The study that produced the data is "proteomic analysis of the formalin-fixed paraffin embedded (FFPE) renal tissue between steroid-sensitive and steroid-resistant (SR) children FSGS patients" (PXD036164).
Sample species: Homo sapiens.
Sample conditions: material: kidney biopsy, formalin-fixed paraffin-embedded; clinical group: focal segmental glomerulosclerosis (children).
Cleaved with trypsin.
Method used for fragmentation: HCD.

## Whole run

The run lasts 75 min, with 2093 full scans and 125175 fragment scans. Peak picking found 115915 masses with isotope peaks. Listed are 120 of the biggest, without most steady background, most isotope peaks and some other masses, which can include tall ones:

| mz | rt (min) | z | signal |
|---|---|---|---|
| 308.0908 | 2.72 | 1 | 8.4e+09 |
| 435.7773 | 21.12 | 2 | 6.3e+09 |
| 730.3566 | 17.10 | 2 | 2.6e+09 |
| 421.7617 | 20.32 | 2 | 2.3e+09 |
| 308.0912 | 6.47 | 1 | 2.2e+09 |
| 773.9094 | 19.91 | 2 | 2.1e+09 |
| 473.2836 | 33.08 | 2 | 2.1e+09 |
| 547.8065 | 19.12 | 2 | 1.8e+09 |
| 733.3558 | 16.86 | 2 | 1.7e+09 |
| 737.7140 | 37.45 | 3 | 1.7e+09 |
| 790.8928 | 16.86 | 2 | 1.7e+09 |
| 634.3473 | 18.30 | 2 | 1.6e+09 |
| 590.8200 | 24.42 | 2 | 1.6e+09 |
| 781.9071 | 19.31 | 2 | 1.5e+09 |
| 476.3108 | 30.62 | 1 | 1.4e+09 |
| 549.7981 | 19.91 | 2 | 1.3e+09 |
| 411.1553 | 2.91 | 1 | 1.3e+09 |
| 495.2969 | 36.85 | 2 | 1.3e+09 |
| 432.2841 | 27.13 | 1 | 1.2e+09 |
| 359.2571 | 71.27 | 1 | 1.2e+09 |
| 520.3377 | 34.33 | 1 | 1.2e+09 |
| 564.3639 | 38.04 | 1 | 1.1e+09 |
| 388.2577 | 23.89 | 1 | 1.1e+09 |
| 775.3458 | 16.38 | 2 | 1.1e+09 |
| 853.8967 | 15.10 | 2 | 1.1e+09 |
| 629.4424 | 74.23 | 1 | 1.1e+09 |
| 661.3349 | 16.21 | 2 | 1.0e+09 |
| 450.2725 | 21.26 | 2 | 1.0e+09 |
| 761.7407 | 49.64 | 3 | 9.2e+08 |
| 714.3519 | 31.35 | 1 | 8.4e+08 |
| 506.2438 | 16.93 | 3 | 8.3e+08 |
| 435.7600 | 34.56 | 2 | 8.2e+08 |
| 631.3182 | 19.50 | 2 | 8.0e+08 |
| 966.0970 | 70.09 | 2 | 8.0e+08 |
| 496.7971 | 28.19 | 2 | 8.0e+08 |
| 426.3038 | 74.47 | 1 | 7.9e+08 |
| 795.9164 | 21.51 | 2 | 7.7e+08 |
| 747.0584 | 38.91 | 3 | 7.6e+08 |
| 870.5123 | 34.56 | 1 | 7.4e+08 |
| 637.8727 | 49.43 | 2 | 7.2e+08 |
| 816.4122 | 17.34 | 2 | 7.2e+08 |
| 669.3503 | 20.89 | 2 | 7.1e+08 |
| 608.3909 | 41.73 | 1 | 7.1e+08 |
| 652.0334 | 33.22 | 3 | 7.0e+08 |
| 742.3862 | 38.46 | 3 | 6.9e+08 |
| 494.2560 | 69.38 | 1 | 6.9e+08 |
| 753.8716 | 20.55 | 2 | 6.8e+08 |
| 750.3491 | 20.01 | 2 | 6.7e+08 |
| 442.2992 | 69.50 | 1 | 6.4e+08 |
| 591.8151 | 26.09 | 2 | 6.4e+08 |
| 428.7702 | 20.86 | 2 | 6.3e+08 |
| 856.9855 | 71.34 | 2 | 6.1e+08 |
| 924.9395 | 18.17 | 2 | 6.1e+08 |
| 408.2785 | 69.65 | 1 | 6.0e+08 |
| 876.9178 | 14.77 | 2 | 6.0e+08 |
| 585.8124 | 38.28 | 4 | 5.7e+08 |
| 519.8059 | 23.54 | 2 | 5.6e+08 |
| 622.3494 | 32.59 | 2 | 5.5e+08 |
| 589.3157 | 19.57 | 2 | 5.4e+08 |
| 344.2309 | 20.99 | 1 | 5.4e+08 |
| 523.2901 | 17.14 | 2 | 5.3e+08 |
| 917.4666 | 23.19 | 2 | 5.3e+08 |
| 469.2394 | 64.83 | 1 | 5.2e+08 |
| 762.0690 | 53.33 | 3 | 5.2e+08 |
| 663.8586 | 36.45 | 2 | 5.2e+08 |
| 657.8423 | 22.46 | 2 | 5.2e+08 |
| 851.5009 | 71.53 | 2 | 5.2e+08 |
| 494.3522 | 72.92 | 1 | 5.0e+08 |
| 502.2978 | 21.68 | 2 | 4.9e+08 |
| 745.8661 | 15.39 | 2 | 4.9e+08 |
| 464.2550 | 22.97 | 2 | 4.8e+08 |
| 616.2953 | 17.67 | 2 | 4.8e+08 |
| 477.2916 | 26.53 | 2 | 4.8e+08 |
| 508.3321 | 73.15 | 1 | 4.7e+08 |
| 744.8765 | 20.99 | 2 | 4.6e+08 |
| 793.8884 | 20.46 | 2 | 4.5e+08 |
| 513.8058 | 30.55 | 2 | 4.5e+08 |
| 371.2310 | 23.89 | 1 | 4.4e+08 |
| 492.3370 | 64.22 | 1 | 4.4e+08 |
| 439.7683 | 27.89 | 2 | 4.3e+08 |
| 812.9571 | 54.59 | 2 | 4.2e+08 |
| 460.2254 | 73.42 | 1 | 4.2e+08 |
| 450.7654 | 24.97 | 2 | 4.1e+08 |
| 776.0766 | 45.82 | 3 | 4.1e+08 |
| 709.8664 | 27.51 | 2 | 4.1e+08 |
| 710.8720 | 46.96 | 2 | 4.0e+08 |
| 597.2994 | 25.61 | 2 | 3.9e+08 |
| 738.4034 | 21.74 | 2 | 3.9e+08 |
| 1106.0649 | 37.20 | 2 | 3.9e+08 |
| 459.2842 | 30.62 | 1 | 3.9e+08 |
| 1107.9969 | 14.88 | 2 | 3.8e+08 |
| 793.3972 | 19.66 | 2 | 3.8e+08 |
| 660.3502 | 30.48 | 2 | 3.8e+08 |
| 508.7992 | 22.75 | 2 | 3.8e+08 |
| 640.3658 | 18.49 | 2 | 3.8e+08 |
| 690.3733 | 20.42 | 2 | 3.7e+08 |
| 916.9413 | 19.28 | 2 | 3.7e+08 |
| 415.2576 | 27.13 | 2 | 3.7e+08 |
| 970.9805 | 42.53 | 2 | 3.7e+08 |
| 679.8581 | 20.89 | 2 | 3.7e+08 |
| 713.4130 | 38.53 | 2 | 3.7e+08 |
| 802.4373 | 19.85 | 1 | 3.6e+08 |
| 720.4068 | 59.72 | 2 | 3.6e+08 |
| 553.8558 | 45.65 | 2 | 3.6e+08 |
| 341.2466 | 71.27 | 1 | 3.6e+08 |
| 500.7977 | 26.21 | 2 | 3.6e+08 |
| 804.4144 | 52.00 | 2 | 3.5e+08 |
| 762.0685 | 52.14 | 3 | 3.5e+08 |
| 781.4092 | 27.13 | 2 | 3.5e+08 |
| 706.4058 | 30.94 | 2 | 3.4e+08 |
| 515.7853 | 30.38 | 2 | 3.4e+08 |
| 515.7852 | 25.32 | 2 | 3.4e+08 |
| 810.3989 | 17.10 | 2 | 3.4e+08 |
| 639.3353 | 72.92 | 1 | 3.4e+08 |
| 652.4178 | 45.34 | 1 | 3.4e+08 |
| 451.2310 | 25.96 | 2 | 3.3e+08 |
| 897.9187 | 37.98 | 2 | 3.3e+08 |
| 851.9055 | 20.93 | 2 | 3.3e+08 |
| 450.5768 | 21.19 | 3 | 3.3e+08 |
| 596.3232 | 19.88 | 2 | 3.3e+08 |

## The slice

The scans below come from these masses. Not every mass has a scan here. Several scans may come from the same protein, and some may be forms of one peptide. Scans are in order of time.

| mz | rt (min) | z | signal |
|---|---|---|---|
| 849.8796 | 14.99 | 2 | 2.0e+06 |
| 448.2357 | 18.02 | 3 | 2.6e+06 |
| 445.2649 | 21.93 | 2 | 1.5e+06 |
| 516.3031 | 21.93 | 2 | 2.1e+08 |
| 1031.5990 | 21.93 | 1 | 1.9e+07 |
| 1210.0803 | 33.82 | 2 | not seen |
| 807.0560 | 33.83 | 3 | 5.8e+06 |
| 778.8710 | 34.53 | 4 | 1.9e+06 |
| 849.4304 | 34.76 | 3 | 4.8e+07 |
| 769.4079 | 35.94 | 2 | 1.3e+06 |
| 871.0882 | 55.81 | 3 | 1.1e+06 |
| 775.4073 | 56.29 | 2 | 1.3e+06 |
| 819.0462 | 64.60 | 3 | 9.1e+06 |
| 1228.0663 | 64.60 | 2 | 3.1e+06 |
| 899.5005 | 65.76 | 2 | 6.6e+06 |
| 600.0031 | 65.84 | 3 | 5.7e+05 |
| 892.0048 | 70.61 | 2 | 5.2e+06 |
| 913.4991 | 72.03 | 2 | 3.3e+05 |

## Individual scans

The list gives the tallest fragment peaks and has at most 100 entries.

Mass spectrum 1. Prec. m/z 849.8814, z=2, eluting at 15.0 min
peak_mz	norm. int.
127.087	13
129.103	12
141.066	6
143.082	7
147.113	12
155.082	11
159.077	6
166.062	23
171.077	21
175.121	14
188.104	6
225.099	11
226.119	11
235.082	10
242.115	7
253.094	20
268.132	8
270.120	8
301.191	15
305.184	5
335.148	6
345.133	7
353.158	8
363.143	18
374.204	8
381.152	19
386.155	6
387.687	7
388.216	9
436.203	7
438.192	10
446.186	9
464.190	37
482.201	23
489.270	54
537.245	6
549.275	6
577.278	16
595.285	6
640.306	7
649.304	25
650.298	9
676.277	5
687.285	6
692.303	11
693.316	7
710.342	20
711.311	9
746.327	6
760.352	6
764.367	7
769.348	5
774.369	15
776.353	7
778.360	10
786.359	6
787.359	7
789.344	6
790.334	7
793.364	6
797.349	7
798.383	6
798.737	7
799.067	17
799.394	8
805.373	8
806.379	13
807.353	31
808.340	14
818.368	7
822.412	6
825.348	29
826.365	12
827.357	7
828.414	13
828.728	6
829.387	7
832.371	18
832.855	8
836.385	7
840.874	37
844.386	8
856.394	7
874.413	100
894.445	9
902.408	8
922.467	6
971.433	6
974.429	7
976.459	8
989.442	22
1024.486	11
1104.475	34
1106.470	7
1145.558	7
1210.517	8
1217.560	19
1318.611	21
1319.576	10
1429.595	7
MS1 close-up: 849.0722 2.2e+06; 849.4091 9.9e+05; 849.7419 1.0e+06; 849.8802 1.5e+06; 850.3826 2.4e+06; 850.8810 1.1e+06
Likeliest peptide: [Formyl]-HSQTIDDPQC[Carbamidomethyl]PSGTK - 0.90
Matched peaks: y1-H2O 129.103 | internal GT-H2O 141.066 | y1 147.113 | internal GT 159.077 | b1 166.062 | a2 225.099 | internal PQ 226.119 | b2-H2O 235.082 | internal PSG 242.115 | b2 253.094 | y3 305.184 | a3 353.158 | b3-H2O 363.143 | y4-H2O 374.204 | b3 381.152 | internal PQC[Carbamidomethyl] 386.155 | b4-H2O 464.190 | b4 482.201 | y5 489.270 | b5-H2O 577.278 | b5 595.285 | y6 649.304 | b6-H2O 692.303 | a7 797.349 | b7 825.348 | p-H2O²⁺ 840.874 | y8-H2O 856.394 | y8 874.413 | y9-H2O 971.433 | y9 989.442 | y10 1104.475 | y11 1217.560 | y12 1318.611

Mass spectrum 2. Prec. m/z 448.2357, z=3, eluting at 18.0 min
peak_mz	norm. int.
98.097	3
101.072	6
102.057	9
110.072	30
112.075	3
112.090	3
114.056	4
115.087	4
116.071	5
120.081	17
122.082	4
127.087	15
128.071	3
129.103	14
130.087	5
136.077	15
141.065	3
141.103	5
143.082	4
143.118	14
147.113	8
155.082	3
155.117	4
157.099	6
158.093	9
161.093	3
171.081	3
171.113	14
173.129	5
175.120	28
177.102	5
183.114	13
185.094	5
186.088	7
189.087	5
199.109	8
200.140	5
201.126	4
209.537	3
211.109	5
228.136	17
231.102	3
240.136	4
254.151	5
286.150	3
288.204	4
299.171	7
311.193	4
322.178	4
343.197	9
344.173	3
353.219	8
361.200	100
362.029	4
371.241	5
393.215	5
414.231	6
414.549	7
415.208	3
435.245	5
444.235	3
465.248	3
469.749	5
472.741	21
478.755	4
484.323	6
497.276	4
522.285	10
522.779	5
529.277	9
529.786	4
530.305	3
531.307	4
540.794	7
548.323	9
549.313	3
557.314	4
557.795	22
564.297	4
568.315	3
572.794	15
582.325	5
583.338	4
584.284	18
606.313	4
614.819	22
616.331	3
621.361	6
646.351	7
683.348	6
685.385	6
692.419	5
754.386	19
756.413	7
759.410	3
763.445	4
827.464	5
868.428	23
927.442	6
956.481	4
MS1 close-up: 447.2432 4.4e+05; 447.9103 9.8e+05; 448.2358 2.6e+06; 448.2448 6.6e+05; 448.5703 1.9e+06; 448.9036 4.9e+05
Likeliest peptide: TPSTEAAHIM[Oxidation]LR - 0.99
Matched peaks: imm(E) 102.057 | imm(H) 110.072 | y1-NH3 158.093 | a2 171.113 | y1 175.120 | b2 199.109 | y2 288.204 | y5²⁺ 343.197 | y3-CH4SO 371.241 | y7²⁺ 414.231 | y11³⁺ 414.549 | y3 435.245 | y8-H2O²⁺ 469.749 | y8²⁺ 478.755 | y4-CH4SO 484.323 | y9-CH4SO²⁺ 497.276 | y9²⁺ 529.277 | y10-CH4SO²⁺ 540.794 | y4 548.323 | y10²⁺ 572.794 | y5 685.385 | y6-CH4SO 692.419 | y6 756.413 | y7 827.464

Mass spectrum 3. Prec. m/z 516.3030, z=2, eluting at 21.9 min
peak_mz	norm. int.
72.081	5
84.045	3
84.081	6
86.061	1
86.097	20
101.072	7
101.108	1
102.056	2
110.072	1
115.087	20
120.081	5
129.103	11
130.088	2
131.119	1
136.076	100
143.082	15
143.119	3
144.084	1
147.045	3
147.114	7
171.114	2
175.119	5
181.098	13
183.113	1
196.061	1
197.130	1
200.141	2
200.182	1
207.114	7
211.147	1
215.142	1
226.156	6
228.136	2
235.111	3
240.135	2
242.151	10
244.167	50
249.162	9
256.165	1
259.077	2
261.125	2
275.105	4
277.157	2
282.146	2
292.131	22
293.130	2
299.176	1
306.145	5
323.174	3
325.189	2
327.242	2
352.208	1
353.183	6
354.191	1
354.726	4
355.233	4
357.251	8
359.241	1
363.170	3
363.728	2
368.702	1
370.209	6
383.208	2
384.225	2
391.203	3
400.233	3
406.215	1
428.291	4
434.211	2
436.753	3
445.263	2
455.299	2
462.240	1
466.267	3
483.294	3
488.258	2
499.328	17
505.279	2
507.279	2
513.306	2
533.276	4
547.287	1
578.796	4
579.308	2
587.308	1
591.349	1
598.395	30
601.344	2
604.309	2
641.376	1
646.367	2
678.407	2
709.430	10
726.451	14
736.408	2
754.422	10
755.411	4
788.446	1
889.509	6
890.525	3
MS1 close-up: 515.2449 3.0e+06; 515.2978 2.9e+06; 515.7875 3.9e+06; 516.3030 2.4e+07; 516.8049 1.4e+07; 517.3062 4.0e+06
Likeliest peptide: AAYQVAALPK - 0.99
Matched peaks: imm(V) 72.081 | imm(Q-NH3) 84.045 | imm(K-NH3) 84.081 | imm(L/I) 86.097 | imm(Q) 101.072 | imm(K) 101.108 | a2 115.087 | y1-H2O 129.103 | y1-NH3 130.088 | imm(Y) 136.076 | b2 143.082 | internal VA-CO 143.119 | b2 isotope 144.084 | y1 147.114 | internal VA 171.114 | internal QV-CO 200.141 | internal AY-CO 207.114 | internal LP 211.147 | y2-H2O 226.156 | internal QV 228.136 | internal AY 235.111 | internal VAA 242.151 | y2 244.167 | internal AAL 256.165 | internal YQ 292.131 | b3 306.145 | y3 357.251 | internal AYQ 363.170 | y7²⁺ 363.728 | internal QVAA 370.209 | y4 428.291 | b4 434.211 | y8-NH3²⁺ 436.753 | y8²⁺ 445.263 | internal AYQV 462.240 | y5 499.328 | a5 505.279 | b5 533.276 | y6 598.395 | b6 604.309 | y7-NH3 709.430 | y7 726.451 | b8 788.446 | y8 889.509

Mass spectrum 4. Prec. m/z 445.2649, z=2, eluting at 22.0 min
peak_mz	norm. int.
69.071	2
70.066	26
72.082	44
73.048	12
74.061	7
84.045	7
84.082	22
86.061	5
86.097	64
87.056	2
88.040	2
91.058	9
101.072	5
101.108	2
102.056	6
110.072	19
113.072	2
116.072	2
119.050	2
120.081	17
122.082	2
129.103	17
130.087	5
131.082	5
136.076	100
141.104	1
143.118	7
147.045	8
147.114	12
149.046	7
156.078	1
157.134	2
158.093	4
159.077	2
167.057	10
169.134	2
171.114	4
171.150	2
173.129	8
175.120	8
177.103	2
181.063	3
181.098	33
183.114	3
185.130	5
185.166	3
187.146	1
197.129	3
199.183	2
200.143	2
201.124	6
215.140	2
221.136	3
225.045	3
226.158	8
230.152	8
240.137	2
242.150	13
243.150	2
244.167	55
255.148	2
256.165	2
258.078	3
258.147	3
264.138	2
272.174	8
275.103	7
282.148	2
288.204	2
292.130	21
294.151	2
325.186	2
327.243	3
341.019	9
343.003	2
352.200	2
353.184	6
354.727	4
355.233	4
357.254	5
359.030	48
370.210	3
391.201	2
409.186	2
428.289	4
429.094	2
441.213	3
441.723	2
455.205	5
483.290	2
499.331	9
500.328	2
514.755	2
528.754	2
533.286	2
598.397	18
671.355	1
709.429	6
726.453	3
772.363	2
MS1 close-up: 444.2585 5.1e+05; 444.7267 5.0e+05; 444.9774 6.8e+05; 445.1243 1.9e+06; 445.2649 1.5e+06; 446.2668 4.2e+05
Relative to scan 3, this peptide measures about 142.08 Da lighter. The two peak together, so the shorter may have broken off the longer in the ion source. Shared peaks include that scan's y1, y2, y3, y4, y5, y6 and y7. Shifted by that mass: that scan's b4 to 292.130 (b2 here), b5 to 391.201 (b3 here).
Likeliest peptide: YQVAALPK - 0.99
Matched peaks: imm(P) 70.066 | imm(V) 72.082 | imm(Q-NH3) 84.045 | imm(K-NH3) 84.082 | imm(L/I) 86.097 | imm(Q) 101.072 | imm(K) 101.108 | y1-H2O 129.103 | y1-NH3 130.087 | imm(Y) 136.076 | internal VA-CO 143.118 | y1 147.114 | internal AL-CO 157.134 | internal VA 171.114 | internal AL 185.130 | y2-H2O 226.158 | internal VAA 242.150 | y2 244.167 | a2 264.138 | b2-NH3 275.103 | b2 292.130 | internal VAAL 355.233 | y3 357.254 | internal QVAA 370.210 | b3 391.201 | y4 428.289 | y5 499.331 | y6 598.397 | y7-NH3 709.429 | y7 726.453

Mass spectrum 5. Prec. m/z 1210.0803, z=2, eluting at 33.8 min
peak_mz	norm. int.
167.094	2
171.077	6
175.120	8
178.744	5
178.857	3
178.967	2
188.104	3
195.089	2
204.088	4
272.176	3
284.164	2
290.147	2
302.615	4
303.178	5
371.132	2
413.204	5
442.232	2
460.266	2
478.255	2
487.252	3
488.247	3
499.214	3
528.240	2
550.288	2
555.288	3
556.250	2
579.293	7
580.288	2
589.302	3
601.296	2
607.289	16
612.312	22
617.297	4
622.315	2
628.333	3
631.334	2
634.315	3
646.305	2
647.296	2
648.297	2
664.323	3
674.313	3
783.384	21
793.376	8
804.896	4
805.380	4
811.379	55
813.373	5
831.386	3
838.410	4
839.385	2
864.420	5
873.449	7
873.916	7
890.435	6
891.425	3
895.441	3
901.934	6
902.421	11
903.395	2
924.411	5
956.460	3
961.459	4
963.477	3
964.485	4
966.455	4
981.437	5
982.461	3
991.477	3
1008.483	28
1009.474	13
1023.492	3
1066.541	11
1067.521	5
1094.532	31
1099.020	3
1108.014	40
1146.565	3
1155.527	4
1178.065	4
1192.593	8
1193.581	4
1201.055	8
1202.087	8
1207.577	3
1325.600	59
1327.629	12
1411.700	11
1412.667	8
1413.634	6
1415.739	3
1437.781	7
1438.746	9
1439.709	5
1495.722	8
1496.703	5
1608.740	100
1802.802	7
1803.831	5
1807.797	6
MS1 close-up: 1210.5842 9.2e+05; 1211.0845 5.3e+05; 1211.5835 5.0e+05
Likeliest peptide: GFP[Oxidation]GLEGHP[Oxidation]GLP[Oxidation]GFP[Oxidation]GPEGP[Oxidation]P[Oxidation]GPR - 0.55; or GFP[Oxidation]GLEGHP[Oxidation]GLP[Oxidation]GFP[Oxidation]GPEGPP[Oxidation]GP[Oxidation]R - 0.15
Matched peaks for the leading candidate: internal GH-CO 167.094 | internal P[Oxidation]G 171.077 | y1 175.120 | internal GH 195.089 | y2 272.176 | internal P[Oxidation]GL 284.164 | a3 290.147 | internal P[Oxidation]GLE 413.204 | b5 488.247 | y5 555.288 | a6 589.302 | internal P[Oxidation]GLP[Oxidation]GF 601.296 | internal P[Oxidation]GLEGH 607.289 | y6 612.312 | b6 617.297 | b7 674.313 | a8 783.384 | b8-H2O 793.376 | y16²⁺ 804.896 | b8 811.379 | y8 838.410 | y17-H2O²⁺ 864.420 | y9 895.441 | y18²⁺ 901.934 | b9 924.411 | y19²⁺ 966.455 | b10 981.437 | y10 1008.483 | a11 1066.541 | b11 1094.532 | y22-H2O²⁺ 1099.020 | y22²⁺ 1108.014 | y11 1155.527 | p-H2O²⁺ 1201.055 | b12 1207.577 | y13 1325.600 | y15 1495.722 | y16 1608.740 | b18 1807.797

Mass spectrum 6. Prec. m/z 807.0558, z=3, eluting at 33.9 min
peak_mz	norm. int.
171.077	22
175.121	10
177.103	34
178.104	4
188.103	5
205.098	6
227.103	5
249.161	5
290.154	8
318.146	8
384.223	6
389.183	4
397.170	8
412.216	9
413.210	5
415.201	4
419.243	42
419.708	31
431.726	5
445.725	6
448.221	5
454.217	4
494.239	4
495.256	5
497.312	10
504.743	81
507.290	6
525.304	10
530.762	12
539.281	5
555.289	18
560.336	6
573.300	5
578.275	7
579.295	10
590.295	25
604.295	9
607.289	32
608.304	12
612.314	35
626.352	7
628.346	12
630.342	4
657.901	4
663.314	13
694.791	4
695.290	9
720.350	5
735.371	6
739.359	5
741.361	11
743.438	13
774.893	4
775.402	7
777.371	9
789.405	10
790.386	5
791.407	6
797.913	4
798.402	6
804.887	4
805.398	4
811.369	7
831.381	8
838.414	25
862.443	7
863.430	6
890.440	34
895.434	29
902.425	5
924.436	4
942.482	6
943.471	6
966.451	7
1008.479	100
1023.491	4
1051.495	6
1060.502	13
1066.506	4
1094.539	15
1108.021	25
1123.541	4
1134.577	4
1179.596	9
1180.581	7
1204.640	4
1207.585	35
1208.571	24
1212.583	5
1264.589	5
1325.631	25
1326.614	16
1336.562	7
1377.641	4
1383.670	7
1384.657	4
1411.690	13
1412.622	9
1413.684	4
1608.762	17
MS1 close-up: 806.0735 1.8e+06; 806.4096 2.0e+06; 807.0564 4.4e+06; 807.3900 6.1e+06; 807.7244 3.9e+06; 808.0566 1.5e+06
Likeliest peptide: GFP[Oxidation]GLEGHP[Oxidation]GLP[Oxidation]GFP[Oxidation]GPEGPP[Oxidation]GP[Oxidation]R - 0.35; or GFP[Oxidation]GLEGHP[Oxidation]GLP[Oxidation]GFP[Oxidation]GPEGP[Oxidation]P[Oxidation]GPR - 0.35
Matched peaks for the leading candidate: internal P[Oxidation]G 171.077 | y1 175.121 | a2 177.103 | a2 isotope 178.104 | b2 205.098 | internal PE 227.103 | a3 290.154 | b3 318.146 | internal FP[Oxidation]GP 415.201 | y8²⁺ 419.708 | y9²⁺ 448.221 | y10²⁺ 504.743 | y5 555.289 | y11²⁺ 578.275 | b12²⁺ 604.295 | internal P[Oxidation]GLEGH 607.289 | y6 612.314 | y13²⁺ 663.314 | y15-H2O²⁺ 739.359 | y7 741.361 | y16²⁺ 804.887 | b8 811.369 | y8 838.414 | y9 895.434 | b9 924.436 | y19²⁺ 966.451 | y10 1008.479 | y21²⁺ 1051.495 | b22²⁺ 1066.506 | b11 1094.539 | y22²⁺ 1108.021 | b12 1207.585 | y12 1212.583 | b13 1264.589 | y13 1325.631 | a14 1383.670 | b14 1411.690 | y16 1608.762

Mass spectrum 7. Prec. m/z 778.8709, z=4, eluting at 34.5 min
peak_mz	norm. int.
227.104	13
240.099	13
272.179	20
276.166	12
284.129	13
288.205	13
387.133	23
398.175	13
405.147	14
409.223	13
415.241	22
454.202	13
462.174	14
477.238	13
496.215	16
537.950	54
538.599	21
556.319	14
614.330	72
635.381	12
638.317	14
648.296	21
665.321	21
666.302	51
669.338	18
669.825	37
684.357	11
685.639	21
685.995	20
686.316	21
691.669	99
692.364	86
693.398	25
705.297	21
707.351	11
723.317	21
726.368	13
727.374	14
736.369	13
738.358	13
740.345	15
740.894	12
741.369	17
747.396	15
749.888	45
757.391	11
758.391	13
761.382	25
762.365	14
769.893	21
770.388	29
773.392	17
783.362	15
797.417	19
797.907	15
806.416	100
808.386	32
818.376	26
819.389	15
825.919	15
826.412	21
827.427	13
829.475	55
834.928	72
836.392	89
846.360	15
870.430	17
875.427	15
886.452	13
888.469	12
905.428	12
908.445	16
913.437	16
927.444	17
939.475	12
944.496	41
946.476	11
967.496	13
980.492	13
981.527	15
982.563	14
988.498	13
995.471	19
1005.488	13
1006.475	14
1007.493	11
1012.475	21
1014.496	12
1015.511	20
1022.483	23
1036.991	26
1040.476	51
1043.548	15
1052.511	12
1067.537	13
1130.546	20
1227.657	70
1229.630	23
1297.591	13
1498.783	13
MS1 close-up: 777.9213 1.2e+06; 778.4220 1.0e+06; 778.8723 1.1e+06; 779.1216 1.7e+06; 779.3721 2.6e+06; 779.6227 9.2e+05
Likeliest peptide: GFP[Oxidation]GPP[Oxidation]GP[Oxidation]DGLP[Oxidation]GSM[Oxidation]GP[Oxidation]P[Oxidation]GTPSVDHGFLVTR - 0.15; or GFP[Oxidation]GP[Oxidation]P[Oxidation]GPDGLP[Oxidation]GSM[Oxidation]GP[Oxidation]P[Oxidation]GTPSVDHGFLVTR - 0.15
Matched peaks for the leading candidate: y2 276.166 | internal P[Oxidation]GP[Oxidation] 284.129 | internal P[Oxidation]GSM[Oxidation] 405.147 | y7²⁺ 415.241 | b5-H2O 454.202 | y15³⁺ 537.950 | y11²⁺ 614.330 | y5 635.381 | y13-H2O²⁺ 684.357 | y20³⁺ 691.669 | y14-H2O²⁺ 740.894 | y14-NH3²⁺ 741.369 | y14²⁺ 749.888 | y15-H2O²⁺ 797.417 | y15-NH3²⁺ 797.907 | y15²⁺ 806.416 | y16-H2O²⁺ 825.919 | y16-NH3²⁺ 826.412 | y7 829.475 | y16²⁺ 834.928 | y17²⁺ 908.445 | y27³⁺ 913.437 | y8 944.496 | y19²⁺ 980.492 | a11 1012.475 | b11-H2O 1022.483 | y20²⁺ 1036.991 | b11 1040.476 | y11 1227.657 | b14 1297.591 | y14 1498.783

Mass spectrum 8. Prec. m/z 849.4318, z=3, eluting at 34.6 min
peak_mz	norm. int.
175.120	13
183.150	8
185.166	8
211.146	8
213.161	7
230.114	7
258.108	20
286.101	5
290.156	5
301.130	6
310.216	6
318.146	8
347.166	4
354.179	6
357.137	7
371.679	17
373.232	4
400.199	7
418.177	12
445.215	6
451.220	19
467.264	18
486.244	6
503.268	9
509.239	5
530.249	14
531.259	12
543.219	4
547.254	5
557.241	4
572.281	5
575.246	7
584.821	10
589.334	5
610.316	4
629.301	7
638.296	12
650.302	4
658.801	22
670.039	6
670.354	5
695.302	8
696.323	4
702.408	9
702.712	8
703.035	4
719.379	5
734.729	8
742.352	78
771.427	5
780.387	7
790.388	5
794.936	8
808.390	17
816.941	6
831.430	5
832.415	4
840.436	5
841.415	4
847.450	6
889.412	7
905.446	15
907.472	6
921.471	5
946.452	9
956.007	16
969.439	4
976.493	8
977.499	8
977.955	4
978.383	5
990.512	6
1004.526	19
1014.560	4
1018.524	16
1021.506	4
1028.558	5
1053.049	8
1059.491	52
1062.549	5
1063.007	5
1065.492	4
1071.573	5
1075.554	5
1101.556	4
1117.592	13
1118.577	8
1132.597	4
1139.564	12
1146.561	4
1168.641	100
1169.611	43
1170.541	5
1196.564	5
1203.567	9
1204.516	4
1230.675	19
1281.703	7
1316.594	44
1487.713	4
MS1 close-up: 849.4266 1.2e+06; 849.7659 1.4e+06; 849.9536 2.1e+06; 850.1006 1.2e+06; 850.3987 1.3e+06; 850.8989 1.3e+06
Likeliest peptide: IVPLP[Oxidation]GPP[Oxidation]GAEGLP[Oxidation]GSP[Oxidation]GFP[Oxidation]GPQGDR - 0.35
Matched peaks: y1 175.120 | a2 185.166 | b2 213.161 | internal GAE 258.108 | b3 310.216 | internal P[Oxidation]GF 318.146 | y3 347.166 | y7²⁺ 371.679 | y8²⁺ 445.215 | internal P[Oxidation]GPP[Oxidation]GA 509.239 | y10²⁺ 530.249 | y5 572.281 | internal P[Oxidation]GSP[Oxidation]GF 575.246 | y6 629.301 | y13²⁺ 658.801 | y7 742.352 | y8 889.412 | y9 946.452 | y10 1059.491 | b12 1117.592 | b13 1230.675 | y13 1316.594

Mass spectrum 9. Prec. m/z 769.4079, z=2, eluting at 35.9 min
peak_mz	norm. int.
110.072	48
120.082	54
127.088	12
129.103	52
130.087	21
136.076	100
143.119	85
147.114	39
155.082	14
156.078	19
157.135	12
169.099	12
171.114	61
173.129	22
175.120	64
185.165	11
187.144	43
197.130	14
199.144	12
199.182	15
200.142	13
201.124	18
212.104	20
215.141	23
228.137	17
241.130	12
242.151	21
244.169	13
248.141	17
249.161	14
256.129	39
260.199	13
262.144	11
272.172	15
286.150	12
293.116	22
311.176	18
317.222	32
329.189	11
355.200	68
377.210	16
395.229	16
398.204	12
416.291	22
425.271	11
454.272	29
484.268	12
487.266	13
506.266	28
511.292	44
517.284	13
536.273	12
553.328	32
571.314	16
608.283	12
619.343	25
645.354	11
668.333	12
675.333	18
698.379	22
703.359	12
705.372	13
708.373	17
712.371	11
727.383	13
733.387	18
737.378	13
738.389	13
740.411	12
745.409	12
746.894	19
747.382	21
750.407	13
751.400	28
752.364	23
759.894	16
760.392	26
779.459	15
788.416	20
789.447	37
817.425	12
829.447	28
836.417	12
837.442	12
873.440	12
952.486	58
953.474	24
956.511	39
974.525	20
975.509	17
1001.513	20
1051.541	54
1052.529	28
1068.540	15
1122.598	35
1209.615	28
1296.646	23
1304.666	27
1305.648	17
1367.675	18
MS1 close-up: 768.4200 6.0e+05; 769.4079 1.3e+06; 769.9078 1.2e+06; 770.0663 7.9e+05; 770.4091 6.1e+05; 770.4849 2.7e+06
Likeliest peptide: VAASSAVM[Dioxidation]GLIETTR - 0.90
Matched peaks: a2 143.119 | b2 171.114 | y1 175.120 | b3 242.151 | b4-H2O 311.176 | y3 377.210 | y7²⁺ 395.229 | b5-H2O 398.204 | y4 506.266 | y5 619.343 | y13-H2O²⁺ 675.333 | p-H2O²⁺ 760.392 | y7 789.447 | y8 952.486 | y9 1051.541 | y10 1122.598 | y11 1209.615 | y12 1296.646 | y13 1367.675

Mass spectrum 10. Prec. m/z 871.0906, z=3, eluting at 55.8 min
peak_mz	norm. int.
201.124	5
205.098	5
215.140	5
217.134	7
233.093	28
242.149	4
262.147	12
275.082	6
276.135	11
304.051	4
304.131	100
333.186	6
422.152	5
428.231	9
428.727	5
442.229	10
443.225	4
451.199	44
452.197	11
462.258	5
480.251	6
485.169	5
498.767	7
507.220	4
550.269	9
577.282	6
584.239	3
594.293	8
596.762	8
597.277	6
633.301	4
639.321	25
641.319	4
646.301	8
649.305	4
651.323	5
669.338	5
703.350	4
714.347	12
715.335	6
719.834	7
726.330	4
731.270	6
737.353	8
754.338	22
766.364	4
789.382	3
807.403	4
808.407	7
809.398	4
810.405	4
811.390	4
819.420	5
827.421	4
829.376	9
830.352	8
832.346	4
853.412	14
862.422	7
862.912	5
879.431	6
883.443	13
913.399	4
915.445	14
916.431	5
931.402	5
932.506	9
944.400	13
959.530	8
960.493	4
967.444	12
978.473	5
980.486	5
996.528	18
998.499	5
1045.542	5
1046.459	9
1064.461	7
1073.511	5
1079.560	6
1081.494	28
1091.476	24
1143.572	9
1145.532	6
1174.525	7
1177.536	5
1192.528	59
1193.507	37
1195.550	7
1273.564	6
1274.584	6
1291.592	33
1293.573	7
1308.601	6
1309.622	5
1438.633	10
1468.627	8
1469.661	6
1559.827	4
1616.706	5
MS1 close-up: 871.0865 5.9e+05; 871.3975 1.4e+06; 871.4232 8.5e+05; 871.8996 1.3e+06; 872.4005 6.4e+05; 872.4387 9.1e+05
Likeliest peptide: K[Dimethyl]FSTM[Oxidation]PFLFC[Carbamidomethyl]NINNVC[Carbamidomethyl]NFASR - 0.80
Matched peaks: y2 262.147 | y3 333.186 | internal FC[Carbamidomethyl]N 422.152 | b7²⁺ 442.229 | y4 480.251 | b8²⁺ 498.767 | y5-NH3 577.282 | y5 594.293 | b5 639.321 | y11-NH3²⁺ 646.301 | y6 754.338 | y7 853.412 | b7 883.443 | y8 967.444 | b8 996.528 | y9-NH3 1064.461 | y9 1081.494 | b9 1143.572 | y19-H2O²⁺ 1145.532 | y10-NH3 1177.536 | y11-NH3 1291.592 | y11 1308.601 | y12 1468.627

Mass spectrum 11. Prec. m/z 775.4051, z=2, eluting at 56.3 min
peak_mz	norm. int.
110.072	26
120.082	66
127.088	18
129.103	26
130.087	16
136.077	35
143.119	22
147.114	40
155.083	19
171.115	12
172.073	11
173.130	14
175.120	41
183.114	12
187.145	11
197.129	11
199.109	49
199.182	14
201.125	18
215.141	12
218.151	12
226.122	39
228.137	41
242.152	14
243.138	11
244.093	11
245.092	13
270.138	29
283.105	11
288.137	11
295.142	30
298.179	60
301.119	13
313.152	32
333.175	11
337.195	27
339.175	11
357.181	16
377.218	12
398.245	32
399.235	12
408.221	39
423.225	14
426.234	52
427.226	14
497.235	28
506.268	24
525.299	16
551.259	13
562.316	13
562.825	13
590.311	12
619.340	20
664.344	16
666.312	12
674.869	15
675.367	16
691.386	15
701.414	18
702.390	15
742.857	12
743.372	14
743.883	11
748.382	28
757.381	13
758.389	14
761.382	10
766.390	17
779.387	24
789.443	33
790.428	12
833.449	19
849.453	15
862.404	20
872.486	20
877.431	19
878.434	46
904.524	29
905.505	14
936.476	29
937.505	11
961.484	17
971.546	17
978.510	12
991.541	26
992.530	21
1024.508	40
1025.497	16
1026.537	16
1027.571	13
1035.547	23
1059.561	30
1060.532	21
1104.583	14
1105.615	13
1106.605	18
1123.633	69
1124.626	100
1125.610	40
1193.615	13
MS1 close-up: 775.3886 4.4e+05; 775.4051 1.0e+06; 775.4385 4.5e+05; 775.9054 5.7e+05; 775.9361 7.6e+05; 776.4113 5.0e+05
Compared with scan 9, the neutral mass is about 11.99 Da heavier. Shared peaks include that scan's y1, y3, y5 and y7.
Likeliest peptide: [Formyl]-VAASSAVM[Oxidation]GLIETTR - 0.80
Matched peaks: a2 171.115 | y1 175.120 | b2 199.109 | a3 242.152 | b4 357.181 | y3 377.218 | b6-H2O 497.235 | y5 619.340 | p-H2O²⁺ 766.390 | y7 789.443 | y8-CH4SO 872.486 | y8 936.476 | b11-H2O 1026.537 | y9 1035.547 | y10 1106.605 | y11 1193.615

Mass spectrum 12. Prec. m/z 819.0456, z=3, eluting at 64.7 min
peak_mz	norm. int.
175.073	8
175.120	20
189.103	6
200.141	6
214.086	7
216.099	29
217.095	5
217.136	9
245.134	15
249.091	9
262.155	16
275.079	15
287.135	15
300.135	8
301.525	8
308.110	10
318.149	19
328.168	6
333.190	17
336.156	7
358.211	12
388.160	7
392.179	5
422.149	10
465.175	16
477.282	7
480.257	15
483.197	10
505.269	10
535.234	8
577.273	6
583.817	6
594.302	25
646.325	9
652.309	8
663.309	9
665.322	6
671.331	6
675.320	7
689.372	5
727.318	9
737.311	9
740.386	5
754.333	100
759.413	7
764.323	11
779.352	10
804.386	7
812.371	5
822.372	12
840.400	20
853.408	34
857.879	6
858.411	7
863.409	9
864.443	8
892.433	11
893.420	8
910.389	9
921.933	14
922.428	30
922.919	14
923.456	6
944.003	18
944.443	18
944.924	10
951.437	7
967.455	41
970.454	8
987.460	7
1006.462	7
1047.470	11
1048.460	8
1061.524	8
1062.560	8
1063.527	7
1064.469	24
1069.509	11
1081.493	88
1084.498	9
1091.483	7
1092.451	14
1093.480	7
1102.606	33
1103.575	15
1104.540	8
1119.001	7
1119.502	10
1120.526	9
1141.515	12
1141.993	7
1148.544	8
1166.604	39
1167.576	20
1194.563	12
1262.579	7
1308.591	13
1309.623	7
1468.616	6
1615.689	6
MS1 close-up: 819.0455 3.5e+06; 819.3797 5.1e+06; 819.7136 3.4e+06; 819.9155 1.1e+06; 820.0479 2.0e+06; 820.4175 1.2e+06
Likeliest peptide: FSTM[Oxidation]PFLFC[Carbamidomethyl]NINNVC[Carbamidomethyl]NFASR - 0.99
Matched peaks: y1 175.120 | b2-H2O 217.095 | internal TM[Oxidation] 249.091 | y2 262.155 | internal FC[Carbamidomethyl] 308.110 | b3-H2O 318.149 | y3 333.190 | b3 336.156 | internal FC[Carbamidomethyl]N 422.149 | b4-H2O 465.175 | y4 480.257 | b4 483.197 | internal LFC[Carbamidomethyl]N 535.234 | y5-NH3 577.273 | y5 594.302 | b6 727.318 | y6-NH3 737.311 | y6 754.333 | internal PFLFC[Carbamidomethyl]N 779.352 | b7-H2O 822.372 | b7 840.400 | y7 853.408 | y8 967.455 | b8 987.460 | y9-NH3 1064.469 | y9 1081.493 | y10 1194.563 | y11 1308.591 | y12 1468.616 | y13 1615.689

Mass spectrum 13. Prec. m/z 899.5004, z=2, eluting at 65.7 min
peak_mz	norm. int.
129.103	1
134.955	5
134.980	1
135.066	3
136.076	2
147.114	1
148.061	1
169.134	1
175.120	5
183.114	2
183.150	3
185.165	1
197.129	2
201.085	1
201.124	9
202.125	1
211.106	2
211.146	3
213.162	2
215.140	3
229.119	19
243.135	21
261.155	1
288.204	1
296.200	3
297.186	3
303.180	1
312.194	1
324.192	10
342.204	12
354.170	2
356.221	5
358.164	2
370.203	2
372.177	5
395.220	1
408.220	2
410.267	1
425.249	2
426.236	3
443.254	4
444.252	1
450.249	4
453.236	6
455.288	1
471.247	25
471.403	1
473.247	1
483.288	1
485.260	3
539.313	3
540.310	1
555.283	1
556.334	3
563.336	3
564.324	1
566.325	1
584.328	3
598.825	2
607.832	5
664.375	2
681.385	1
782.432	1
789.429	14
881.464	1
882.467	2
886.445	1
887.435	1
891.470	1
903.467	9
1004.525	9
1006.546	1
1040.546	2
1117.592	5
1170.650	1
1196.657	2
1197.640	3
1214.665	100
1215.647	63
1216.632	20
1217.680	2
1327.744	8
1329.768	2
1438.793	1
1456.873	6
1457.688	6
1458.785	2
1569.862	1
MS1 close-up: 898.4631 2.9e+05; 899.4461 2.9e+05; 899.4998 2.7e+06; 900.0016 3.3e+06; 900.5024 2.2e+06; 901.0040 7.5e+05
Likeliest peptide: EVIELPLTNPELFQR - 0.99
Matched peaks: y1 175.120 | internal LP-CO 183.150 | internal VI-CO 185.165 | internal LT-H2O 197.129 | a2 201.124 | b2-H2O 211.106 | internal LP 211.146 | internal VI 213.162 | internal LT 215.140 | b2 229.119 | internal IE 243.135 | y2 303.180 | internal PLT 312.194 | b3-H2O 324.192 | b3 342.204 | internal IEL 356.221 | internal PLTN 426.236 | a4 443.254 | y3 450.249 | b4-H2O 453.236 | internal VIEL 455.288 | b4 471.247 | a5 556.334 | y4 563.336 | b5-H2O 566.325 | b5 584.328 | y10-H2O²⁺ 598.825 | y10²⁺ 607.832 | y11²⁺ 664.375 | b6 681.385 | y6 789.429 | y7-NH3 886.445 | y7 903.467 | y8 1004.525 | y10-H2O 1196.657 | y10-NH3 1197.640 | y10 1214.665 | y11 1327.744 | y13 1569.862

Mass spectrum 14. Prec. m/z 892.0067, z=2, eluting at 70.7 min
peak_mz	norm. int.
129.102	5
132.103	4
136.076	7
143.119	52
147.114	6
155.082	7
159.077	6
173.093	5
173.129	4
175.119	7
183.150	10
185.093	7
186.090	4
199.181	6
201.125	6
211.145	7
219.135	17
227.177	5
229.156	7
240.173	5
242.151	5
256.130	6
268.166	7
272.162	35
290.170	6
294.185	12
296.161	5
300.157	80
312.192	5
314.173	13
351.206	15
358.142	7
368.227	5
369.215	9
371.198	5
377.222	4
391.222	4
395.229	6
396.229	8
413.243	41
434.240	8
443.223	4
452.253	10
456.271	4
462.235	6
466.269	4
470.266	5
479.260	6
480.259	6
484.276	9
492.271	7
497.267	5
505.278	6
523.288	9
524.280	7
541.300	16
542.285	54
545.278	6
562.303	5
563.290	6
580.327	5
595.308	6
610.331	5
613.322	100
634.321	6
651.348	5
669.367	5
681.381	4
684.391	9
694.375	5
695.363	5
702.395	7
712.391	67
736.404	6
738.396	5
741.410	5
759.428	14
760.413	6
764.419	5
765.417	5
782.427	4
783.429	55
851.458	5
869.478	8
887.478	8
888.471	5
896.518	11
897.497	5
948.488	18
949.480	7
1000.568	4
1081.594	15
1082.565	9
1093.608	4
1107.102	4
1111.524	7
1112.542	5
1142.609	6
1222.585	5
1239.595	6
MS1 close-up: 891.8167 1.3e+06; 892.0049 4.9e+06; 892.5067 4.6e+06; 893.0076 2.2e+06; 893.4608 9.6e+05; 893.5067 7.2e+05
Likeliest peptide: [Carbamidomethyl]-IEIEAVAIQGPLTTASL - 0.70
Matched peaks: y1 132.103 | a1 143.119 | internal GP 155.082 | internal AS 159.077 | internal TA 173.093 | internal PL-CO 183.150 | internal QG 186.090 | y2-H2O 201.125 | internal PL 211.145 | y2 219.135 | internal IQ 242.151 | internal GPL 268.166 | a2 272.162 | y3 290.170 | internal PLT-H2O 294.185 | internal IEA-H2O 296.161 | b2 300.157 | internal PLT 312.192 | internal IEA 314.173 | internal GPLT 369.215 | y4 391.222 | b3-H2O 395.229 | internal IQGP 396.229 | b3 413.243 | internal PLTTA 484.276 | y5 492.271 | b4-H2O 524.280 | b4 542.285 | b5-H2O 595.308 | b5 613.322 | y7-H2O 684.391 | b6-H2O 694.375 | b6 712.391 | y8-H2O 741.410 | y8 759.428 | b7-H2O 765.417 | b7 783.429 | y9-H2O 869.478 | y9 887.478 | b8 896.518 | y10 1000.568 | b10 1081.594

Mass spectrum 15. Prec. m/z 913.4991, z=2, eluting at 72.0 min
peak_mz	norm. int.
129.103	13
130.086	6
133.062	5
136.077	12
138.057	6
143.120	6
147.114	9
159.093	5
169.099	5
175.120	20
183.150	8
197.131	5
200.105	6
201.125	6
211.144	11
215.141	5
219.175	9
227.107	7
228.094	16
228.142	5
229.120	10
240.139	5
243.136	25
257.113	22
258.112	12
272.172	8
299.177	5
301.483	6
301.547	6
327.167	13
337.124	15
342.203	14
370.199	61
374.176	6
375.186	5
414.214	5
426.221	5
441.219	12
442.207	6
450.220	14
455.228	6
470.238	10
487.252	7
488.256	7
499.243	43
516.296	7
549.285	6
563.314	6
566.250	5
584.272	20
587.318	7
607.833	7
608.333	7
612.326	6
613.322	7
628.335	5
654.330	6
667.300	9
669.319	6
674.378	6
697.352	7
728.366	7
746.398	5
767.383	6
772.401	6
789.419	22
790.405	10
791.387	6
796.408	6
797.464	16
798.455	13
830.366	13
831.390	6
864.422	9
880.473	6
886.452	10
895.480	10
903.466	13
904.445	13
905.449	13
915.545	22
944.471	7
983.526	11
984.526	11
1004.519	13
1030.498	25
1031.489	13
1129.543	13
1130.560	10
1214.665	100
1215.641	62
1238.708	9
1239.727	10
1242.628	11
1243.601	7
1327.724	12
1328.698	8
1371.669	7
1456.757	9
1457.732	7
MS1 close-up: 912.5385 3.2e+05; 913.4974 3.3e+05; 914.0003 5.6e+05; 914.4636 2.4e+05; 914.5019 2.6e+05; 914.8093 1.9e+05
Relative to scan 13, this peptide measures about 28.00 Da heavier. The peaks in common include that scan's y1, y6, y7, y8, y10, y10²⁺ and y11. Moved by the same mass: that scan's b2 to 257.113, b3 to 370.199, b4 to 499.243, b5 to 612.326.
Likeliest peptide: [Formyl]-EVIELPLTNPELFQR - 0.90
Matched peaks: y1 175.120 | a2 229.120 | b2 257.113 | a3 342.203 | b3 370.199 | b4 499.243 | y10²⁺ 607.833 | y10²⁺ isotope 608.333 | b5 612.326 | y6-NH3 772.401 | y6 789.419 | y7-NH3 886.452 | y7 903.466 | y8 1004.519 | y10 1214.665 | y11 1327.724 | y12 1456.757

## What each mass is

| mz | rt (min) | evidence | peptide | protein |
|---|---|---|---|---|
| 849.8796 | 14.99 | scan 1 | [Formyl]-HSQTIDDPQC[Carbamidomethyl]PSGTK | COL4A1 |
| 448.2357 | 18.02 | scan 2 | TPSTEAAHIM[Oxidation]LR | TJP1 |
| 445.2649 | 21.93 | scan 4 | YQVAALPK | RIDA |
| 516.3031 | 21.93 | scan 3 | AAYQVAALPK | RIDA |
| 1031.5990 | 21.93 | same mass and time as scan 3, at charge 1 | AAYQVAALPK | RIDA |
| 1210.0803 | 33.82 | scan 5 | GFP[Oxidation]GLEGHP[Oxidation]GLP[Oxidation]GFP[Oxidation]GPEGP[Oxidation]P[Oxidation]GPR (uncertain) | COL4A5, if the peptide is right |
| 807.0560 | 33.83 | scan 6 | GFP[Oxidation]GLEGHP[Oxidation]GLP[Oxidation]GFP[Oxidation]GPEGPP[Oxidation]GP[Oxidation]R (only a guess) | COL4A5, if the peptide is right |
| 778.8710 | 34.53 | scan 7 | GFP[Oxidation]GPP[Oxidation]GP[Oxidation]DGLP[Oxidation]GSM[Oxidation]GP[Oxidation]P[Oxidation]GTPSVDHGFLVTR (only a guess) | COL4A1, if the peptide is right |
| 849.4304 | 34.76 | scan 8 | IVPLP[Oxidation]GPP[Oxidation]GAEGLP[Oxidation]GSP[Oxidation]GFP[Oxidation]GPQGDR (only a guess) | COL4A1, if the peptide is right |
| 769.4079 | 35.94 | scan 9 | VAASSAVM[Dioxidation]GLIETTR | ECHDC2 |
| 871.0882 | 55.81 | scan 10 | K[Dimethyl]FSTM[Oxidation]PFLFC[Carbamidomethyl]NINNVC[Carbamidomethyl]NFASR (uncertain) | COL4A1, if the peptide is right |
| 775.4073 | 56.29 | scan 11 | [Formyl]-VAASSAVM[Oxidation]GLIETTR (uncertain) | ECHDC2, if the peptide is right |
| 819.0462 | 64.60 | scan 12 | FSTM[Oxidation]PFLFC[Carbamidomethyl]NINNVC[Carbamidomethyl]NFASR | COL4A1 |
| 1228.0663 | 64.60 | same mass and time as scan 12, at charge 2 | FSTM[Oxidation]PFLFC[Carbamidomethyl]NINNVC[Carbamidomethyl]NFASR | COL4A1 |
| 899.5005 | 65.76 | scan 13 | EVIELPLTNPELFQR | PSMC6 |
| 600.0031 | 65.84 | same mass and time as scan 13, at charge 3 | EVIELPLTNPELFQR | PSMC6 |
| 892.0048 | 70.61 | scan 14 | [Carbamidomethyl]-IEIEAVAIQGPLTTASL (uncertain) | RIDA, if the peptide is right |
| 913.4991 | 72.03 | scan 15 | [Formyl]-EVIELPLTNPELFQR | PSMC6 |

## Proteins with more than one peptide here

- Scans 1 and 12: 2 peptides of Collagen alpha-1(IV) chain (COL4A1, P02462). These scans cover residues 1451-1465 and 1497-1516 of its 1669 residues. Scans 7, 8 and 10 may belong here too.
- Scans 3 and 4: 2 peptides of 2-iminobutanoate/2-iminopropanoate deaminase (RIDA, P52758). These scans cover residues 108-117 of its 137 residues. Scan 14 may belong here too.